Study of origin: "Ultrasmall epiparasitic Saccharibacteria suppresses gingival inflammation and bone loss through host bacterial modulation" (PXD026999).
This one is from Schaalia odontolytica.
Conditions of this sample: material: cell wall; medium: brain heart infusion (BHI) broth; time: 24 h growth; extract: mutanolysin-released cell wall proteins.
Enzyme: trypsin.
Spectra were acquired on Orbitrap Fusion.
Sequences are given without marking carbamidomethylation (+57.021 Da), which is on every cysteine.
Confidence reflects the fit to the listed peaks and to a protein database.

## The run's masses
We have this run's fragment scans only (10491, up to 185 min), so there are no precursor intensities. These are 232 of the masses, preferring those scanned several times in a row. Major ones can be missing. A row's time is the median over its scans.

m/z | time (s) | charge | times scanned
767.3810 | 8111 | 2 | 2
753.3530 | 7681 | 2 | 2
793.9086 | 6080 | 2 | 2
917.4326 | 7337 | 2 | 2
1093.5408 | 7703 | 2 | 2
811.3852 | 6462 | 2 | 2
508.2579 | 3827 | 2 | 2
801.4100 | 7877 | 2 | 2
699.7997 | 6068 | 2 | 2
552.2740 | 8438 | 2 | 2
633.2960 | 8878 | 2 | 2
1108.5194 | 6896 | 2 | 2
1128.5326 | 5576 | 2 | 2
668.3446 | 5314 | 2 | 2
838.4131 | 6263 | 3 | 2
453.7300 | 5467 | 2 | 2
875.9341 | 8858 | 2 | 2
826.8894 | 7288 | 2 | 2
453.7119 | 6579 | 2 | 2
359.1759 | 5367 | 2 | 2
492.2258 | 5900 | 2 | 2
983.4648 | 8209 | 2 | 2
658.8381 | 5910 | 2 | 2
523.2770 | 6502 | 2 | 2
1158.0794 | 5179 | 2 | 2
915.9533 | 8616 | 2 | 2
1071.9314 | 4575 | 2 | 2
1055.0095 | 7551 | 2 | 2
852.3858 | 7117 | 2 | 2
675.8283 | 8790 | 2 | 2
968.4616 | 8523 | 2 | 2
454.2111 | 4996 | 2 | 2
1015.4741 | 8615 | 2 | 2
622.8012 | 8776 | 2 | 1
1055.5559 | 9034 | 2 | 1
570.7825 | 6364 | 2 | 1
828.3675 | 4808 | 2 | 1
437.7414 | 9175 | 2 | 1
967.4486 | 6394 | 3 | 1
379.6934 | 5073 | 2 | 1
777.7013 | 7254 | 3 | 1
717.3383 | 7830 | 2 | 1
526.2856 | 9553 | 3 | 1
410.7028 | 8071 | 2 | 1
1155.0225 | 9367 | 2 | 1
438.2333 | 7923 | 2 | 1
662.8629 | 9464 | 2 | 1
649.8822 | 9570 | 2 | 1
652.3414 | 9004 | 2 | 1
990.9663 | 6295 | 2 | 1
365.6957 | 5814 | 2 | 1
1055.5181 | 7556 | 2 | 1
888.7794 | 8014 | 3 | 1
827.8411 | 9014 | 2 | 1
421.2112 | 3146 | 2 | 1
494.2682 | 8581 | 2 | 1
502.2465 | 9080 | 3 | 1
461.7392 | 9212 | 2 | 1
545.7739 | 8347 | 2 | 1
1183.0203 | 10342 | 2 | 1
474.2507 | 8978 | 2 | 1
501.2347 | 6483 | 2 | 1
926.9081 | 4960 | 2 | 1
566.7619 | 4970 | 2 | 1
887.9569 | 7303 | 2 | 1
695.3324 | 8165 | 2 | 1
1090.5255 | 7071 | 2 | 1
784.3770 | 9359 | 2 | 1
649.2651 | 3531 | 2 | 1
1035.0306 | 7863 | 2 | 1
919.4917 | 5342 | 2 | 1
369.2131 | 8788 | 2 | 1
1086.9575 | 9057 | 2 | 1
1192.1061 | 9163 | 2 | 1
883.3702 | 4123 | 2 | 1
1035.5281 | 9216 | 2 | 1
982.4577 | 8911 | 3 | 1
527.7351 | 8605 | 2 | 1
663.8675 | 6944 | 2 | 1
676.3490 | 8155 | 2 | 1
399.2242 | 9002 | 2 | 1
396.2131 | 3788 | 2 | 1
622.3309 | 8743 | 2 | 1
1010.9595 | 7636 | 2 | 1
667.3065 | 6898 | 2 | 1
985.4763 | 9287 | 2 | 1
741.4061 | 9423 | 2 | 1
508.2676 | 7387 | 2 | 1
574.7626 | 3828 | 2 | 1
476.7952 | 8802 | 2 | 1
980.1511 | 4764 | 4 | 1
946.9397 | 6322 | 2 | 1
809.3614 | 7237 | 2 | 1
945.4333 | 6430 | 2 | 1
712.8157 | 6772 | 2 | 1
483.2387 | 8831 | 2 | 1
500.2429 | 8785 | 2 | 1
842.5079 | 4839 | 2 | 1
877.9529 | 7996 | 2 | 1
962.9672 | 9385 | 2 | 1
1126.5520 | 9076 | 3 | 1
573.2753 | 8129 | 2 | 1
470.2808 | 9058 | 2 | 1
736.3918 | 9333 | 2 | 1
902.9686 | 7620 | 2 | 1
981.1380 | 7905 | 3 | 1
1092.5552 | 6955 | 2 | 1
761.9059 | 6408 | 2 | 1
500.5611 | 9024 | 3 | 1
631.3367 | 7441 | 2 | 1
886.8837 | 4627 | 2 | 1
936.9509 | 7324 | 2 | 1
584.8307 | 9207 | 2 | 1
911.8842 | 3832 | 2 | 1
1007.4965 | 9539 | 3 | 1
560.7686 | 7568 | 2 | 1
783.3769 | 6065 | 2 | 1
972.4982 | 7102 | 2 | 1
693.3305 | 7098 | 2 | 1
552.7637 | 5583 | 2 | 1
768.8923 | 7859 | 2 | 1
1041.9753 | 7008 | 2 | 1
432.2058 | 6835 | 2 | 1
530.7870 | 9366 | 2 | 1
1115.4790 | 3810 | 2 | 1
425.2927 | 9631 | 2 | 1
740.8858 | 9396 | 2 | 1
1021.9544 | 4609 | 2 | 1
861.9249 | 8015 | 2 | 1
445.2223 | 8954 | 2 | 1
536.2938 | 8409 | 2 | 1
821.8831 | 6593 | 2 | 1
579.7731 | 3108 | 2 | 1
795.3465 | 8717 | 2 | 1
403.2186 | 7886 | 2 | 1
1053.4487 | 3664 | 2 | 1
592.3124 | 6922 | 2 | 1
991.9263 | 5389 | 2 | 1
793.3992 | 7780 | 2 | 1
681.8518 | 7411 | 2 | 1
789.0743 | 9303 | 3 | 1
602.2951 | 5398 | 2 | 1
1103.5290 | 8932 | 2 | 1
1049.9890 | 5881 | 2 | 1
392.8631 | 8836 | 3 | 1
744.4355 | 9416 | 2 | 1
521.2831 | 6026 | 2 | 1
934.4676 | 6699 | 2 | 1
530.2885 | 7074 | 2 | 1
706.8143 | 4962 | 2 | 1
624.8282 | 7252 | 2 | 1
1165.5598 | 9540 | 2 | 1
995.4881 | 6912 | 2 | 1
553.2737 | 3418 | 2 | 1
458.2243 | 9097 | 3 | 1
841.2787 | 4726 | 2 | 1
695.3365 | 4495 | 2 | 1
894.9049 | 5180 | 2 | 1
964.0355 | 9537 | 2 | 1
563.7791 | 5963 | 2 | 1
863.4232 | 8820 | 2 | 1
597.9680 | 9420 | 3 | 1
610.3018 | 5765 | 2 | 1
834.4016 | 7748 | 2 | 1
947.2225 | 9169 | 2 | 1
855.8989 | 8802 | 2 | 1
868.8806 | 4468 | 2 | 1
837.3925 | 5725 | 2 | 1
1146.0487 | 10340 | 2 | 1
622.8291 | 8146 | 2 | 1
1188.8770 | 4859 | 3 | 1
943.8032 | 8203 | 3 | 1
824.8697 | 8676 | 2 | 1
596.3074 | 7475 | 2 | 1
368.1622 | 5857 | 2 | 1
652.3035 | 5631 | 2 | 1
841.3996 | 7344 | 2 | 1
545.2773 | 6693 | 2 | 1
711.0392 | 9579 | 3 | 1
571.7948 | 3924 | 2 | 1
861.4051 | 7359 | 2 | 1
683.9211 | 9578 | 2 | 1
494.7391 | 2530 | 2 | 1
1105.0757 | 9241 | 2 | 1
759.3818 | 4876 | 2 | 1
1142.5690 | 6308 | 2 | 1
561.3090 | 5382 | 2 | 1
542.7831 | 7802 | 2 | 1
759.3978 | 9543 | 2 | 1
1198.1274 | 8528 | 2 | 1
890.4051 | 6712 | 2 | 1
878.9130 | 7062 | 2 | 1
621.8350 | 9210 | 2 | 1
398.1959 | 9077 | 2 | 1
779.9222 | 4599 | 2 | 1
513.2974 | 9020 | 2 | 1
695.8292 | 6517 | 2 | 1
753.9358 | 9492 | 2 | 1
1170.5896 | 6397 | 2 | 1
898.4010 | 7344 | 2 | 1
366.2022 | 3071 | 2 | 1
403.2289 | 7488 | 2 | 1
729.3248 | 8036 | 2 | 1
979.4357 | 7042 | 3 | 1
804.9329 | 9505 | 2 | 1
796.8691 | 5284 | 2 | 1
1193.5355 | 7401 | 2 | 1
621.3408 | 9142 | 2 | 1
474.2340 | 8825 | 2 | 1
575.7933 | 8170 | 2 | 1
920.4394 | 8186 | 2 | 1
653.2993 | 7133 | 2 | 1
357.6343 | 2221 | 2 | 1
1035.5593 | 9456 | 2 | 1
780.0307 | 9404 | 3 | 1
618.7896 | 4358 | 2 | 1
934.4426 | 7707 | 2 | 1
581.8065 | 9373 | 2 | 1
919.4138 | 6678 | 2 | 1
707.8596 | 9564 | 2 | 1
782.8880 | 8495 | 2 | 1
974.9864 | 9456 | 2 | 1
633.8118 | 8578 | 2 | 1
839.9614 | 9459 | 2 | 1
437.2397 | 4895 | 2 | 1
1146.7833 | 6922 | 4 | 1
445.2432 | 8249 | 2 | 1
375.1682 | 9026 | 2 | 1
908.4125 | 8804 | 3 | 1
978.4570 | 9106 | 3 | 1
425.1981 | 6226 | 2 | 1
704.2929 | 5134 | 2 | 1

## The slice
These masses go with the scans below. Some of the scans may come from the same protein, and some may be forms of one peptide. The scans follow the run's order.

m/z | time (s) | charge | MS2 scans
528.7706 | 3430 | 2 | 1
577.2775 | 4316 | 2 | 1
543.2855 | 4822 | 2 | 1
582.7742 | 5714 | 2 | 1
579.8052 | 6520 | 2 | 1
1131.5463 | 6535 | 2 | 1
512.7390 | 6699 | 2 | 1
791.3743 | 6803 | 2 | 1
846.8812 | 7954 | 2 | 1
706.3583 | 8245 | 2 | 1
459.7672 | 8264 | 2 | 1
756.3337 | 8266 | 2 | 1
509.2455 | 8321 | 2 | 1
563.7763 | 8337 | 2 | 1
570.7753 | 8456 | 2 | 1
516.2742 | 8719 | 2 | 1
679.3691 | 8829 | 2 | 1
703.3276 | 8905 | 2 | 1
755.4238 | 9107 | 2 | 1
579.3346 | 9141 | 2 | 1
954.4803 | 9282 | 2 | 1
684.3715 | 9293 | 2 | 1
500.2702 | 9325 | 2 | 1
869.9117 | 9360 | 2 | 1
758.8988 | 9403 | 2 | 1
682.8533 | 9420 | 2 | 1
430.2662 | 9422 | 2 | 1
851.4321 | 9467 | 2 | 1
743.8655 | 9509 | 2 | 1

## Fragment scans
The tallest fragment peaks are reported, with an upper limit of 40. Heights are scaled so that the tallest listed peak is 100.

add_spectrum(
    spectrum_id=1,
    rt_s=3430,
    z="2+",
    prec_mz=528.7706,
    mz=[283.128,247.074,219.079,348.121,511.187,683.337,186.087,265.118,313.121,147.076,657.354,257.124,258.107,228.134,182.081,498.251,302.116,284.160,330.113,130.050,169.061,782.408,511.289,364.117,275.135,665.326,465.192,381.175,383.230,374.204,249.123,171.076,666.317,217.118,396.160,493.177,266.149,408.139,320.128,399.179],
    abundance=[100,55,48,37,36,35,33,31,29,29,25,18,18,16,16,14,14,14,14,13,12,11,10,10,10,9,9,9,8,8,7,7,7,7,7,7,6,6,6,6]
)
Assignment: GQVDPSVVQQ
Match confidence: almost certain
Source protein: Pyruvate dehydrogenase E1 component (APY09_07250, A0A0V8RT44)
Explained peaks:
683.34  b7
186.09  b2
147.08  y1
657.35  y6
257.12  y2-18
258.11  y2-17
284.16  int. PSV
130.05  y1-17
169.06  b2-17
782.41  b8
511.29  int. PSVVQ
275.14  y2
665.33  b7-18
383.23  int. PSVV
374.20  y3
266.15  int. PSV-18

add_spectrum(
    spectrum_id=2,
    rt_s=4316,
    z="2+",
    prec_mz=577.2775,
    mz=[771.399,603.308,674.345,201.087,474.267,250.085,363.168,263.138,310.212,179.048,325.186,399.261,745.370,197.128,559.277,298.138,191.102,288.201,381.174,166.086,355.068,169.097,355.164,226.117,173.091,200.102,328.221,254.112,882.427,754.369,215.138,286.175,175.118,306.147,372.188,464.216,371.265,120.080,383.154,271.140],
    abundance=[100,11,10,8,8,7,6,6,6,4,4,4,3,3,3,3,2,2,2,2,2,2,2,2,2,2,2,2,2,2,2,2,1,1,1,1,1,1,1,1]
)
Assignment: [Gln->pyro-Glu]-QAAEPAEGELR
Match confidence: almost certain
Source protein: Response regulator (APY09_00215, A0A0V8RXR4)
Explained peaks:
771.40  y7
603.31  y5
674.35  y6
201.09  int. AE
474.27  y4
298.14  int. AEP
288.20  y2
169.10  int. PA
226.12  a3
173.09  int. AE-28
254.11  b3
882.43  y8-18
754.37  y7-17
175.12  y1
383.15  b4

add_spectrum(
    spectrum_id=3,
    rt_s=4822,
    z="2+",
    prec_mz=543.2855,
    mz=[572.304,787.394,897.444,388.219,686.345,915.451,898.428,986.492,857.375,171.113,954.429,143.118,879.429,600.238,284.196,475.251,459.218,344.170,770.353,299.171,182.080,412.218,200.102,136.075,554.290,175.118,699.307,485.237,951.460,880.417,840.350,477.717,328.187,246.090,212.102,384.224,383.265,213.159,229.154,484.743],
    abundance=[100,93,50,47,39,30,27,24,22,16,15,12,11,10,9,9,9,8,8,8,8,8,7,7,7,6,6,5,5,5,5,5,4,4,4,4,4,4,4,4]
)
Assignment: VAQTNPSPGSK
Match confidence: almost certain
Source protein: non-specific serine/threonine protein kinase (APY09_03140, A0A0V8RZC3)
Explained peaks:
572.30  y6
787.39  y8
897.44  y9-18
388.22  y4
686.35  y7
915.45  y9
898.43  y9-17
986.49  y10
171.11  b2
143.12  a2
475.25  y5
299.17  b3
200.10  int. AQ
554.29  y6-18
485.24  y10-17^2+
212.10  int. NP
484.74  y10-18^2+

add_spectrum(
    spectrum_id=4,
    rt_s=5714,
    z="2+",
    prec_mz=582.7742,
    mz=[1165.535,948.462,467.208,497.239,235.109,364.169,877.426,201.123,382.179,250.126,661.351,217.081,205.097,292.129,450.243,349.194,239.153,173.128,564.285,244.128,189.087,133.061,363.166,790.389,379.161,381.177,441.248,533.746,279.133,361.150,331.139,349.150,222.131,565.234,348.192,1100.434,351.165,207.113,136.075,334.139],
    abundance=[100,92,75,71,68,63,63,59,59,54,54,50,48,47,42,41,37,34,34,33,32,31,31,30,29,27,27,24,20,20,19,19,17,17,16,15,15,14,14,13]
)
Assignment: SEASEGAETVGK
Match confidence: highly likely
Source protein: DUF1023 domain-containing protein (APY09_01985, A0A0V8RYN8)
Explained peaks:
948.46  y10
877.43  y9
661.35  y7
217.08  b2
189.09  a2
790.39  y8

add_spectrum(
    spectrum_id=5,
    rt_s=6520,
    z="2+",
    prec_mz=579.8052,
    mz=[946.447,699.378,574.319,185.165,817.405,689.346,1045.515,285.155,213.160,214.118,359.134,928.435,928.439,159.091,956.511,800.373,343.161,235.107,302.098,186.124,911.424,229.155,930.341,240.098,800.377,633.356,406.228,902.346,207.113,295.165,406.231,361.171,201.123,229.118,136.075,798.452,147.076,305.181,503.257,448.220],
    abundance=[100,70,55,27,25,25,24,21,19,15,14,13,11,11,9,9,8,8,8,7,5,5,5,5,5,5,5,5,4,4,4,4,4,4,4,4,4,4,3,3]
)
Assignment: IVEQDPATGTK
Match confidence: almost certain
Source protein: non-specific serine/threonine protein kinase (APY09_03140, A0A0V8RZC3)
Explained peaks:
946.45  y9
574.32  y6
185.17  a2
817.41  y8
689.35  y7
1045.52  y10
213.16  b2
928.44  y9-18
800.38  y8-17
406.23  y4
201.12  int. VE-28
229.12  int. VE
305.18  y3

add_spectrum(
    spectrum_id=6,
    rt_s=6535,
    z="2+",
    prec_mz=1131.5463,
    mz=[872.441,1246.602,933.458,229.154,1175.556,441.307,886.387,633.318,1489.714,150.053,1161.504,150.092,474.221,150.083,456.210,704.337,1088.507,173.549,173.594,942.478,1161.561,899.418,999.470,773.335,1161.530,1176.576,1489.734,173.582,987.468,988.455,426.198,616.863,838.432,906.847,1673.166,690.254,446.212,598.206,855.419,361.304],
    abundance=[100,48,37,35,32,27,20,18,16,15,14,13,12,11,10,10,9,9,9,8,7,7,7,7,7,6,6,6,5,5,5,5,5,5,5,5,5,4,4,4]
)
Assignment: VASDTVAEGSVASTDPAAGTQAEK
Match confidence: highly likely
Source protein: non-specific serine/threonine protein kinase (APY09_03140, A0A0V8RZC3)
Explained peaks:
872.44  y9
1246.60  y13
1175.56  y12
633.32  y6
1489.71  y16
474.22  b5
456.21  b5-18
1088.51  y11
899.42  b10-18
987.47  y10
855.42  y9-17

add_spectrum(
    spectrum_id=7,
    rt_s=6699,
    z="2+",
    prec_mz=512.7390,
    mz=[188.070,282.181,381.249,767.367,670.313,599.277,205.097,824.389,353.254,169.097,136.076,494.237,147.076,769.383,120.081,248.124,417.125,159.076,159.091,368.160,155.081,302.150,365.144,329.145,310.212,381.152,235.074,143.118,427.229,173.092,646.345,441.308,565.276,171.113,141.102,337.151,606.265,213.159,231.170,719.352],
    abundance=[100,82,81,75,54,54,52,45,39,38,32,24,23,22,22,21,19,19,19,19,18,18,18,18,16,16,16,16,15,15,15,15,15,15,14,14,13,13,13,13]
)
Assignment: EAGPAGDAHIS
Match confidence: almost certain
Source protein: DUF1023 domain-containing protein (APY09_01985, A0A0V8RYN8)
Explained peaks:
767.37  y8
670.31  y7
599.28  y6
824.39  y9
381.15  int. GDAH
427.23  y4
173.09  a2
337.15  b4-18

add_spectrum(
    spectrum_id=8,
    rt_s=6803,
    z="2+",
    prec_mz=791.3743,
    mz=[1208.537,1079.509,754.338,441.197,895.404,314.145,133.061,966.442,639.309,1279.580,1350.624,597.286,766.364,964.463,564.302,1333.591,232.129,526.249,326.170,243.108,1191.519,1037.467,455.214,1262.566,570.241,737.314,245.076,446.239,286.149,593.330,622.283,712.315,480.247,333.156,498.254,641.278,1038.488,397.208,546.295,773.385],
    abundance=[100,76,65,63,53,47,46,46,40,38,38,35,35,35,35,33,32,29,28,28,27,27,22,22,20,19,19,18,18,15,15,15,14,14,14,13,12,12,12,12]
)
Assignment: AGNAPDLDPLDEAAVN
Match confidence: almost certain
Source protein: Phenylalanine--tRNA ligase alpha subunit (pheS, A0A0V8RTF4)
Explained peaks:
1208.54  b12
1079.51  b11
754.34  b8
441.20  int. PDLD
314.15  b4
133.06  y1
639.31  b7
1279.58  b13
1350.62  b14
597.29  int. PLDEAA
964.46  b10
1333.59  b14-17
232.13  y2
526.25  int. PLDEA
326.17  int. PDL
243.11  b3
1191.52  b12-17
455.21  int. PLDE
737.31  b8-17
245.08  int. DE
286.15  a4
622.28  b7-17
397.21  int. APDL

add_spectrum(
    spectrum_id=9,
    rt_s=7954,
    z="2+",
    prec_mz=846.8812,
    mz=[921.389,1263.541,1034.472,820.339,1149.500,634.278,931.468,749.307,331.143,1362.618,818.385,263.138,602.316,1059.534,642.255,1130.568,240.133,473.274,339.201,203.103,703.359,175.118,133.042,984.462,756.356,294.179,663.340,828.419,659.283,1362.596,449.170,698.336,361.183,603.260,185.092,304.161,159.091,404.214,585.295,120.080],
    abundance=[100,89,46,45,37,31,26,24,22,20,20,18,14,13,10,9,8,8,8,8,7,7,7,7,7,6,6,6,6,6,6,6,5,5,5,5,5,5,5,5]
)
Assignment: LGCVNDLTADSGGEER
Match confidence: almost certain
Source protein: Acetylornithine deacetylase (APY09_06410, A0A0V8RSY1)
Explained peaks:
921.39  y9
1263.54  y12
1034.47  y10
820.34  y8
1149.50  y11
634.28  y6
749.31  y7
331.14  b3
1362.62  y13
642.26  b6-17
175.12  y1
133.04  immonium C(cam)
659.28  b6
304.16  y2

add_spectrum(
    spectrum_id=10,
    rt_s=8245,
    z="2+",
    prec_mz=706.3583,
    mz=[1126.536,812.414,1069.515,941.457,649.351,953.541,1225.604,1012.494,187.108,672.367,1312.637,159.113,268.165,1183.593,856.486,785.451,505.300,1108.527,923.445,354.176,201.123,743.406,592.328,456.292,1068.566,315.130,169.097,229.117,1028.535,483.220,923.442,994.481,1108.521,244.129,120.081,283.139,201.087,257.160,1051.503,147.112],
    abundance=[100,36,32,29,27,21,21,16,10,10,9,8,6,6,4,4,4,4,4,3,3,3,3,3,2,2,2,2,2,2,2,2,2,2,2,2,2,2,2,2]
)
Assignment: VEDDPAISEPLAR
Match confidence: almost certain
Source protein: Response regulator (APY09_00215, A0A0V8RXR4)
Explained peaks:
953.54  y9
672.37  y6
1312.64  y12
1183.59  y11
856.49  y8
785.45  y7
201.12  a2
456.29  y4
1068.57  y10
229.12  b2

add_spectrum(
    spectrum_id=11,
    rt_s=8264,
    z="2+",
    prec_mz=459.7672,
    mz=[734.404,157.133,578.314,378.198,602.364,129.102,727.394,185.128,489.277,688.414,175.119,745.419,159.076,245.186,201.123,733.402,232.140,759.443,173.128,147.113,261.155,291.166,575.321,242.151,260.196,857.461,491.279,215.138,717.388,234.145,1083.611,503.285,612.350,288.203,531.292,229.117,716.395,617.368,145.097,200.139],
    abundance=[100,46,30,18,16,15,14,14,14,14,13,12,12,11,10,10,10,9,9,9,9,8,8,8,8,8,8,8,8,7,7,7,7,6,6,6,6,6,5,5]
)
Assignment: AIGVSISSGK
Match confidence: almost certain
Source protein: non-specific serine/threonine protein kinase (APY09_03140, A0A0V8RZC3)
Explained peaks:
734.40  y8
157.13  a2
578.31  y6
378.20  y4
129.10  y1-18
185.13  b2
201.12  int. SI
173.13  int. SI-28
147.11  y1
291.17  y3
242.15  b3
491.28  y5
716.40  y8-18

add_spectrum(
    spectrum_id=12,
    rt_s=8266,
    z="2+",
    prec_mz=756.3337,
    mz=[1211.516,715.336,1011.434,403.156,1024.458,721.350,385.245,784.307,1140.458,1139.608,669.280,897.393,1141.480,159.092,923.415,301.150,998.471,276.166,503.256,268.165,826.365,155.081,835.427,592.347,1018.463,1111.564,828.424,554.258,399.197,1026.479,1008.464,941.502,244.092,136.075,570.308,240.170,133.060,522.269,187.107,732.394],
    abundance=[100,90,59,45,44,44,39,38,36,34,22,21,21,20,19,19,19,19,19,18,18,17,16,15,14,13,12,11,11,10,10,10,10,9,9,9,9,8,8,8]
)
Assignment: SNVAENLDDYDTR
Match confidence: almost certain
Source protein: DUF1023 domain-containing protein (APY09_01985, A0A0V8RYN8)
Explained peaks:
1211.52  y10
1011.43  y8
784.31  y6
669.28  y5
897.39  y7
301.15  b3
276.17  y2
554.26  y4
136.08  immonium Y

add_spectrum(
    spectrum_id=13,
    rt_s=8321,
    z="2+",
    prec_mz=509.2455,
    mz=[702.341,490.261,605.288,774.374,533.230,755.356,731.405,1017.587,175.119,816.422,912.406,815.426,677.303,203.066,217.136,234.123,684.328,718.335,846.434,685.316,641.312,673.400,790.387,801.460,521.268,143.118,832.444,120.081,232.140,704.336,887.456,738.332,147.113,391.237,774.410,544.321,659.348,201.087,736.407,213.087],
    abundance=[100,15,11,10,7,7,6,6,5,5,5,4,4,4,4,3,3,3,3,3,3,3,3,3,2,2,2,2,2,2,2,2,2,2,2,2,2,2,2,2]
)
Assignment: SDIPDSLDR
Match confidence: almost certain
Source protein: non-specific serine/threonine protein kinase (APY09_03140, A0A0V8RZC3)
Explained peaks:
702.34  y6
490.26  y4
605.29  y5
175.12  y1
815.43  y7
203.07  b2
684.33  y6-18
685.32  y6-17
213.09  int. PD

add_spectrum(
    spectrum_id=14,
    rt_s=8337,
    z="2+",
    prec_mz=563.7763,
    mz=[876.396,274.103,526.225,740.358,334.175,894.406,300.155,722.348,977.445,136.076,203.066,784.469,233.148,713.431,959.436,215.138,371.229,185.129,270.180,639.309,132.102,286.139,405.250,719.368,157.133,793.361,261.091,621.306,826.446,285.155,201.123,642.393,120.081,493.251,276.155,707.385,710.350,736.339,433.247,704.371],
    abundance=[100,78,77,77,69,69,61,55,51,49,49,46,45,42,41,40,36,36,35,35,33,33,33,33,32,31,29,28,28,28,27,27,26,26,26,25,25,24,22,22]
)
Assignment: SDALDATHTPV
Match confidence: about even
Source protein: Phenylalanine--tRNA ligase alpha subunit (pheS, A0A0V8RTF4), if the peptide is right
Explained peaks:
274.10  b3
740.36  y7
894.41  b9-18
300.16  int. DAL
722.35  y7-18
203.07  b2
215.14  y2
793.36  b8-18

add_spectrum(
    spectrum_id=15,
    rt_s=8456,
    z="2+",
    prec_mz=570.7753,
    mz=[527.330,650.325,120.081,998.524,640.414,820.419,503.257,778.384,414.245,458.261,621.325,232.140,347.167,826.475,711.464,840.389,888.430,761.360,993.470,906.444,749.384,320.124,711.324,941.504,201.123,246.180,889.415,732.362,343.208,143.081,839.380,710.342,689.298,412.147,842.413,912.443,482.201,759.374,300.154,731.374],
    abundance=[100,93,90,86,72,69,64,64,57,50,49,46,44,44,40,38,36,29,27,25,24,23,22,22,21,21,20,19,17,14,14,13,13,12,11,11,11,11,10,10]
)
Assignment: FSQQFGVN[Deamidated]GR
Match confidence: almost certain
Source protein: Phenylalanine--tRNA ligase alpha subunit (pheS, A0A0V8RTF4)
Explained peaks:
650.33  y6
120.08  immonium F
503.26  y5
778.38  y7
232.14  y2
347.17  y3
761.36  y7-17
993.47  y9
906.44  y8
889.42  y8-17

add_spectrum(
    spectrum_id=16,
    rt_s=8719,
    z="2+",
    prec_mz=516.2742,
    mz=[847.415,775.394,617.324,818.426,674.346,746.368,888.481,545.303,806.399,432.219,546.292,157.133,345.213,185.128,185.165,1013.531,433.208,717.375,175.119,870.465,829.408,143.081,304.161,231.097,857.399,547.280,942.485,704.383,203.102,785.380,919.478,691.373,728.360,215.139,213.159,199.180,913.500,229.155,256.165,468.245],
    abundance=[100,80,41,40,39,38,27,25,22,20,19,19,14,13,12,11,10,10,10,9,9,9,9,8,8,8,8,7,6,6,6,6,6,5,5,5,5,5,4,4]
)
Assignment: ALTEALEER
Match confidence: almost certain
Source protein: Phenylalanine--tRNA ligase alpha subunit (pheS, A0A0V8RTF4)
Explained peaks:
847.42  y7
617.32  y5
746.37  y6
546.29  y4
157.13  a2
185.13  b2
433.21  y3
175.12  y1
829.41  y7-18
304.16  y2
231.10  int. TE
942.49  y8-18
203.10  int. TE-28
728.36  y6-18
215.14  int. LT
468.25  b5-18

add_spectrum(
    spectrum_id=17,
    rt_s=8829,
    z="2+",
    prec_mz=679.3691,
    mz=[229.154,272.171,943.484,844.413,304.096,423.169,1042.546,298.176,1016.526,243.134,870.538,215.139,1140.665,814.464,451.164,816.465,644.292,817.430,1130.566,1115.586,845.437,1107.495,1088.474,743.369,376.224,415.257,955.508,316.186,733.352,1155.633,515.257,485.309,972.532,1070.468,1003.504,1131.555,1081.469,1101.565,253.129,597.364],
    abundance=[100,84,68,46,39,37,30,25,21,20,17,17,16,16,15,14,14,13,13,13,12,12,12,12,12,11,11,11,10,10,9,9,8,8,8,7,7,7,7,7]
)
Assignment: TTLVVTVEGADPR
Match confidence: almost certain
Source protein: Acetylornithine deacetylase (APY09_06410, A0A0V8RSY1)
Explained peaks:
272.17  y2
943.48  y9
844.41  y8
1042.55  y10
298.18  b3-18
215.14  int. TL
644.29  y6
743.37  y7
415.26  b4
316.19  b3
1155.63  y11
515.26  y5
597.36  b6-18

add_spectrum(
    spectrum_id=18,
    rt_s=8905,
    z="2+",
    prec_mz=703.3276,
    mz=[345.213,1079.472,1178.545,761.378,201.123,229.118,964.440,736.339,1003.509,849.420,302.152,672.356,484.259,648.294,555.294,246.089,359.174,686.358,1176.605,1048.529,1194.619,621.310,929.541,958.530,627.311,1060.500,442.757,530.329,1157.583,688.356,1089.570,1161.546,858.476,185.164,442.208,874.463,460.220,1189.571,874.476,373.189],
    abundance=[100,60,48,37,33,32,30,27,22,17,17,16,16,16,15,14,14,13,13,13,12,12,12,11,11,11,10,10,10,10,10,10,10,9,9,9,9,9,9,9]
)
Assignment: DTGEEIIEDATGR
Match confidence: highly likely
Source protein: non-specific serine/threonine protein kinase (APY09_03140, A0A0V8RZC3)
Explained peaks:
761.38  y7
1003.51  y9
648.29  y6
874.46  y8
1189.57  y11

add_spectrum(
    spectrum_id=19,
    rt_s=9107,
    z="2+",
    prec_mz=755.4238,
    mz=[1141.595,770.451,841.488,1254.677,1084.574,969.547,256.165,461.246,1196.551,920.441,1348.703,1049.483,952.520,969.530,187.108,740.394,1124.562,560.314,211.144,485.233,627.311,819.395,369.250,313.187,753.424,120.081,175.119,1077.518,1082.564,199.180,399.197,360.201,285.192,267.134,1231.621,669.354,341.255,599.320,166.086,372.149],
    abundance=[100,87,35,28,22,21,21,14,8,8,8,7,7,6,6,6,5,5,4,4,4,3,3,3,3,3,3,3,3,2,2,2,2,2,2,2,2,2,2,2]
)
Assignment: AALLGDQAPLVTANR
Match confidence: about even
Runners-up: AAILGDQAPLVTANR (about even)
Source protein: Phenylalanine--tRNA ligase alpha subunit (pheS, A0A0V8RTF4)
Explained peaks for the first candidate:
1141.60  y11
770.45  y7
841.49  y8
1254.68  y12
1084.57  y10
969.55  y9
256.17  b3
461.25  y4
952.52  y9-17
740.39  b8
1124.56  y11-17
560.31  y5
211.14  int. PL
369.25  b4
753.42  y7-17
175.12  y1
360.20  y3
669.35  b7
341.26  a4
372.15  int. GDQA

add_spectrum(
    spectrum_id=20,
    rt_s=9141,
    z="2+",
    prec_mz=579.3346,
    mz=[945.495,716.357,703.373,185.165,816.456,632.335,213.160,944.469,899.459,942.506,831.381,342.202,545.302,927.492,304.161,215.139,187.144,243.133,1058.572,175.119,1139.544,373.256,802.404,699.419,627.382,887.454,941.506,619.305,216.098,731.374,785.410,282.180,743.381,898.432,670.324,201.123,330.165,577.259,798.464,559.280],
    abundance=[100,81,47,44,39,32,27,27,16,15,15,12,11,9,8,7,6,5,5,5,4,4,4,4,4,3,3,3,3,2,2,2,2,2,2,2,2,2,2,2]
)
Assignment: VIELASGDVVR
Match confidence: highly likely
Source protein: Cell division ATP-binding protein FtsE (ftsE, A0A0V8RXM9)
Explained peaks:
945.50  y9
703.37  y7
185.17  a2
816.46  y8
632.34  y6
213.16  b2
342.20  b3
545.30  y5
927.49  y9-18
215.14  int. IE-28
243.13  int. IE
175.12  y1
373.26  y3
216.10  int. ASG
785.41  b8

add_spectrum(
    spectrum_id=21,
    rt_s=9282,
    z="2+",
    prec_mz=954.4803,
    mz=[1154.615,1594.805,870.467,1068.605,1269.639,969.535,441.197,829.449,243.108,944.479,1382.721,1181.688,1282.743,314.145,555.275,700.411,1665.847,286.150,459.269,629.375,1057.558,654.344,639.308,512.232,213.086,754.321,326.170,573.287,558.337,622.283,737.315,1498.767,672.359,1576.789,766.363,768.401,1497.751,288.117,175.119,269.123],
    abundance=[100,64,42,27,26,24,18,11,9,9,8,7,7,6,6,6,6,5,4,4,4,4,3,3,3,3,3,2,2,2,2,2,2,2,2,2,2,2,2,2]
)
Compared with scan 8, this peptide measures about 326.21 Da heavier. Shared peaks include that scan's b3, b4 and b7. Shifted by that mass: that scan's y1 to 459.27 (y4 here), y2 to 558.34 (y5 here).
Assignment: AGNAPDLDPLDEAAVNAVR
Match confidence: almost certain
Source protein: Phenylalanine--tRNA ligase alpha subunit (pheS, A0A0V8RTF4)
Explained peaks:
1154.62  y11
1594.81  y15
1269.64  y12
441.20  int. PDLD
829.45  y8
243.11  b3
944.48  y9
1382.72  y13
314.15  b4
700.41  y7
1665.85  y16
286.15  a4
459.27  y4
629.38  y6
1057.56  y10
639.31  b7
213.09  int. PD
326.17  int. PDL
558.34  y5
622.28  b7-17
737.32  b8-17
1576.79  y15-18
1497.75  y14
175.12  y1

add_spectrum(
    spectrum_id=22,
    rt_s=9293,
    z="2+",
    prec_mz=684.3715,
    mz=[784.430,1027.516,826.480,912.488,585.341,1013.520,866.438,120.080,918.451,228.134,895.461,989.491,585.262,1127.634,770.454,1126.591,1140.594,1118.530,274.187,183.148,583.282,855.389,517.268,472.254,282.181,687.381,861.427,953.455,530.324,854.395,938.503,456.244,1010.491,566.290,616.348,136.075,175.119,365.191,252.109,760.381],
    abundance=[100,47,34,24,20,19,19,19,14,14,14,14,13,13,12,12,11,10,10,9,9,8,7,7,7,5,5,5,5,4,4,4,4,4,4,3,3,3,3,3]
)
Assignment: GGLLDQPAVQDVR
Match confidence: almost certain
Source protein: DNA 3'-5' helicase (CYJ22_03510, A0A2I1I165)
Explained peaks:
784.43  y7
1027.52  y9
912.49  y8
228.13  b3
895.46  y8-17
1140.59  y10
274.19  y2
517.27  y4
687.38  y6
456.24  b5
1010.49  y9-17
566.29  b6-18
175.12  y1

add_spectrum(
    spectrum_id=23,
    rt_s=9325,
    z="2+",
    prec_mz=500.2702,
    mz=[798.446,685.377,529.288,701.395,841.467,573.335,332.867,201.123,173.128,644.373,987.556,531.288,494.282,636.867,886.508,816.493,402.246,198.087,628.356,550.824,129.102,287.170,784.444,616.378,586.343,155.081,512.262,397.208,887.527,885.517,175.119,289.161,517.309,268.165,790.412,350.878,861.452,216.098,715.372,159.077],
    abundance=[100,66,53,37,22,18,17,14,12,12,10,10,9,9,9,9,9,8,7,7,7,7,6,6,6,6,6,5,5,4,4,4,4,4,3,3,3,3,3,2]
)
Assignment: ASGVGVPWAR
Match confidence: almost certain
Source protein: Pyruvate dehydrogenase E1 component (APY09_07250, A0A0V8RT44)
Explained peaks:
685.38  y6
529.29  y4
841.47  y8
198.09  b3-18
628.36  y5
784.44  y7
512.26  y4-17
175.12  y1
216.10  b3
159.08  b2

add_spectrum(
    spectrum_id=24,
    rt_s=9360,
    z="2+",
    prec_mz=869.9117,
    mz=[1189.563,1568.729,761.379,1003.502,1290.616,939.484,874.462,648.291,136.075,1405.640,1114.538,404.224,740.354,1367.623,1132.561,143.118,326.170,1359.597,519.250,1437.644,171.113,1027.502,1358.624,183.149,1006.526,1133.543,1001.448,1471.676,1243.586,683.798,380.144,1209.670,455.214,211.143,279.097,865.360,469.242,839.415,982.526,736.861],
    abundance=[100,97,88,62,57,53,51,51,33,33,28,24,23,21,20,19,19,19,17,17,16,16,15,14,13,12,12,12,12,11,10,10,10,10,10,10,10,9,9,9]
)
Relative to scan 18, the neutral mass is about 333.17 Da heavier. Shared peaks include scan 18's y6, y7, y8, y9 and y11.
Assignment: AVYDTGEEIIEDATGR
Match confidence: almost certain
Source protein: non-specific serine/threonine protein kinase (APY09_03140, A0A0V8RZC3)
Explained peaks:
1189.56  y11
1568.73  y14
761.38  y7
1003.50  y9
1290.62  y12
874.46  y8
648.29  y6
136.08  immonium Y
1405.64  y13
1114.54  y10-18
404.22  y4
1132.56  y10
143.12  a2
519.25  y5
171.11  b2
380.14  int. YDT
279.10  int. YD
865.36  b8

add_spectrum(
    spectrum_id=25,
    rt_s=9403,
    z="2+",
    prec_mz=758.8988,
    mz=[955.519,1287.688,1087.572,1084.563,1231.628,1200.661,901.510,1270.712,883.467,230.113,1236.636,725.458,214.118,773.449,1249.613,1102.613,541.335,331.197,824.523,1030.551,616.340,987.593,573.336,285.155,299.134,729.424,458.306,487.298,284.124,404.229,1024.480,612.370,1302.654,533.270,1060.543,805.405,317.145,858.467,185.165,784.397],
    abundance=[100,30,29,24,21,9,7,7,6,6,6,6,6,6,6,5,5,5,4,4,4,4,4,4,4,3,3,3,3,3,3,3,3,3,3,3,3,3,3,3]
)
Assignment: TQSLGEQTVDLLGR
Match confidence: almost certain
Source protein: Acetylornithine deacetylase (APY09_06410, A0A0V8RSY1)
Explained peaks:
1287.69  y12
1087.57  y10
1200.66  y11
901.51  y8
230.11  b2
773.45  y7
1030.55  y9
573.34  y5
299.13  b3-18
458.31  y4
317.15  b3

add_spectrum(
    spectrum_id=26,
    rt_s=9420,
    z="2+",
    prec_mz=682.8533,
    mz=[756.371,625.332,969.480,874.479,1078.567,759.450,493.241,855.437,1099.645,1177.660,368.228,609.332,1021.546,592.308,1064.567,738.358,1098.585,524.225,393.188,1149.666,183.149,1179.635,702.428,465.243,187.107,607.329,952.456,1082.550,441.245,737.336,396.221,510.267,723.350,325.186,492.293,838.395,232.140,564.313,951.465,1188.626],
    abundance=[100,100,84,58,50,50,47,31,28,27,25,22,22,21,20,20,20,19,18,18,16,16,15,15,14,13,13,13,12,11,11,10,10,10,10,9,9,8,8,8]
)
Assignment: AGGPINVMPSHATL
Match confidence: almost certain
Source protein: Acetylornithine deacetylase (APY09_06410, A0A0V8RSY1)
Explained peaks:
756.37  y7
625.33  y6
969.48  y9
493.24  b6-17
855.44  y8
368.23  a5
609.33  b7
592.31  b7-17
1064.57  y10-18
738.36  y7-18
393.19  int. PSHA
1179.64  y11
952.46  y9-17
1082.55  y10
441.25  y4
396.22  b5
510.27  b6
723.35  b8-17
325.19  int. PIN
951.47  y9-18

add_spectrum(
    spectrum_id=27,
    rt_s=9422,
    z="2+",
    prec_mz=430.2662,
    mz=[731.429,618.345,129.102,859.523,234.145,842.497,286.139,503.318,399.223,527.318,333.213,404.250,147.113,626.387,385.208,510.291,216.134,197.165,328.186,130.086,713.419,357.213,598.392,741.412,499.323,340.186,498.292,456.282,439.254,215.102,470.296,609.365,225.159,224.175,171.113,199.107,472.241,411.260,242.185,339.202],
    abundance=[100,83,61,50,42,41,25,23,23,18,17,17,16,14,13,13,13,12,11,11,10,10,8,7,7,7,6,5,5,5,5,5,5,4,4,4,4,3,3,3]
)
Assignment: KLDVAVSK
Match confidence: almost certain
Source protein: Small ribosomal subunit protein bS20 (rpsT, A0A0V8RSM1)
Explained peaks:
731.43  y7
618.35  y6
129.10  y1-18
859.52  precursor
234.15  y2
286.14  int. DVA
503.32  y5
399.22  int. LDVA
527.32  b5
333.21  y3
404.25  y4
147.11  y1
626.39  b6
385.21  int. DVAV
510.29  b5-17
216.13  y2-18
328.19  int. LDV
130.09  y1-17
713.42  b7
357.21  b3
598.39  a6
499.32  a5
340.19  b3-17
456.28  b4
439.25  b4-17
215.10  int. DV
609.37  b6-17
225.16  b2-17
224.18  b2-18
171.11  int. VA
242.19  b2
339.20  b3-18

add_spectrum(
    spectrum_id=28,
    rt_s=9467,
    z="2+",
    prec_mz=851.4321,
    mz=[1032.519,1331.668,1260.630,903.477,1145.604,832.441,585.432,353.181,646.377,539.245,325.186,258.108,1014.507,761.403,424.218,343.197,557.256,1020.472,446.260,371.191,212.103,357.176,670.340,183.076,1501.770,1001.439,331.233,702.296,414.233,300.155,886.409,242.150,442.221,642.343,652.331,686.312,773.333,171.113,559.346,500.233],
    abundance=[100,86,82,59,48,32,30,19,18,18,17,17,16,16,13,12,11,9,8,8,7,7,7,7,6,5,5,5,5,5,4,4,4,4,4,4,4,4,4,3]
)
Assignment: EAGLADIEAADSLDALK
Match confidence: almost certain
Source protein: Phenylalanine--tRNA ligase alpha subunit (pheS, A0A0V8RTF4)
Explained peaks:
1032.52  y10
1331.67  y13
1260.63  y12
903.48  y9
1145.60  y11
832.44  y8
353.18  b4-18
646.38  y6
539.25  b6-18
258.11  b3
1014.51  y10-18
761.40  y7
424.22  b5-18
343.20  a4
557.26  b6
446.26  y4
371.19  b4
357.18  int. GLAD
670.34  b7
183.08  b2-18
1501.77  y15
331.23  y3
300.16  int. LAD
242.15  int. AGL
642.34  a7
652.33  b7-18
171.11  int. GL
559.35  y5

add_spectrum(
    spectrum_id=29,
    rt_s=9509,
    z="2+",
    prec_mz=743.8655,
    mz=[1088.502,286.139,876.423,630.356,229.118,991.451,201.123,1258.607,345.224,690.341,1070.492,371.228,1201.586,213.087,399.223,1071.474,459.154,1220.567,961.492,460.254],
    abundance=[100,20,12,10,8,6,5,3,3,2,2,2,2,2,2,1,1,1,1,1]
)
Assignment: DLGLPDMDGLDVAR
Match confidence: almost certain
Source protein: Response regulator (APY09_00215, A0A0V8RXR4)
Explained peaks:
1088.50  y10
286.14  b3
876.42  y8
630.36  y6
229.12  b2
991.45  y9
201.12  a2
1258.61  y12
345.22  y3
1070.49  y10-18
371.23  a4
1201.59  y11
213.09  int. PD
399.22  b4
1071.47  y10-17
459.15  int. PDMD
460.25  y4

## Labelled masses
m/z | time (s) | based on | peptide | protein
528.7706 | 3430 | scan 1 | GQVDPSVVQQ | Pyruvate dehydrogenase E1 component (A0A0V8RT44)
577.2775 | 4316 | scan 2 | [Gln->pyro-Glu]-QAAEPAEGELR | Response regulator (A0A0V8RXR4)
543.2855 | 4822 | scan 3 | VAQTNPSPGSK | non-specific serine/threonine protein kinase (A0A0V8RZC3)
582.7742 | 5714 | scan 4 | SEASEGAETVGK | DUF1023 domain-containing protein (A0A0V8RYN8)
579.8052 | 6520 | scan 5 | IVEQDPATGTK | non-specific serine/threonine protein kinase (A0A0V8RZC3)
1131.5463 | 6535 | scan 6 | VASDTVAEGSVASTDPAAGTQAEK | non-specific serine/threonine protein kinase (A0A0V8RZC3)
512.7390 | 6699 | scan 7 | EAGPAGDAHIS | DUF1023 domain-containing protein (A0A0V8RYN8)
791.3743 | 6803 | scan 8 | AGNAPDLDPLDEAAVN | pheS
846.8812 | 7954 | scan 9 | LGCVNDLTADSGGEER | Acetylornithine deacetylase (A0A0V8RSY1)
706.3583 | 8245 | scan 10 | VEDDPAISEPLAR | Response regulator (A0A0V8RXR4)
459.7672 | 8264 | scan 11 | AIGVSISSGK | non-specific serine/threonine protein kinase (A0A0V8RZC3)
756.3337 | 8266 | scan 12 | SNVAENLDDYDTR | DUF1023 domain-containing protein (A0A0V8RYN8)
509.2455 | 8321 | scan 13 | SDIPDSLDR | non-specific serine/threonine protein kinase (A0A0V8RZC3)
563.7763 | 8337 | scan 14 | SDALDATHTPV (uncertain) | pheS, if the peptide is right
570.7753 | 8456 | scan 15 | FSQQFGVN[Deamidated]GR | pheS
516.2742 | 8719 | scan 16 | ALTEALEER | pheS
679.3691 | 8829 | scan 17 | TTLVVTVEGADPR | Acetylornithine deacetylase (A0A0V8RSY1)
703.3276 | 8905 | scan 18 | DTGEEIIEDATGR | non-specific serine/threonine protein kinase (A0A0V8RZC3)
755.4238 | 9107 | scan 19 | AALLGDQAPLVTANR (I or L uncertain) | pheS
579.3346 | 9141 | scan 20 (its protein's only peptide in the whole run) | VIELASGDVVR | ftsE (rests on one peptide)
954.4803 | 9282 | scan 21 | AGNAPDLDPLDEAAVNAVR | pheS
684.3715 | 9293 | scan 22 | GGLLDQPAVQDVR | DNA 3'-5' helicase (A0A2I1I165)
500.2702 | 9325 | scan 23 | ASGVGVPWAR | Pyruvate dehydrogenase E1 component (A0A0V8RT44)
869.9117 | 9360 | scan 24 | AVYDTGEEIIEDATGR | non-specific serine/threonine protein kinase (A0A0V8RZC3)
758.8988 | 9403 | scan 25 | TQSLGEQTVDLLGR | Acetylornithine deacetylase (A0A0V8RSY1)
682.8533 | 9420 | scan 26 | AGGPINVMPSHATL | Acetylornithine deacetylase (A0A0V8RSY1)
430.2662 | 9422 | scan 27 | KLDVAVSK | rpsT
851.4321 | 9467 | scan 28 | EAGLADIEAADSLDALK | pheS
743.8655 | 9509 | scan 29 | DLGLPDMDGLDVAR | Response regulator (A0A0V8RXR4)

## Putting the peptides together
- Scans 1 and 23: 2 peptides of Pyruvate dehydrogenase E1 component (APY09_07250, A0A0V8RT44). These scans cover residues 753-762 and 884-893 of its 914 residues.
- Scans 2, 10 and 29: 3 peptides of Response regulator (APY09_00215, A0A0V8RXR4). These scans cover residues 7-19, 50-63 and 118-128 of its 225 residues.
- Scans 3, 5, 6, 11, 13, 18 and 24: 7 peptides of non-specific serine/threonine protein kinase (APY09_03140, A0A0V8RZC3). These scans cover residues 75-90, 248-256, 419-442, 499-509, 566-576 and 582-591 of its 675 residues.
- Scans 4, 7 and 12: 3 peptides of DUF1023 domain-containing protein (APY09_01985, A0A0V8RYN8). These scans cover residues 78-89, 328-340 and 399-409 of its 535 residues.
- Scans 8, 15, 16, 19, 21 and 28: 6 peptides of Phenylalanine--tRNA ligase alpha subunit (pheS, A0A0V8RTF4). These scans cover residues 2-37, 41-55, 78-86 and 350-359 of its 361 residues. Scan 14 may belong here too.
- Scans 9, 17, 25 and 26: 4 peptides of Acetylornithine deacetylase (APY09_06410, A0A0V8RSY1). These scans cover residues 29-42, 46-61, 87-99 and 328-341 of its 476 residues.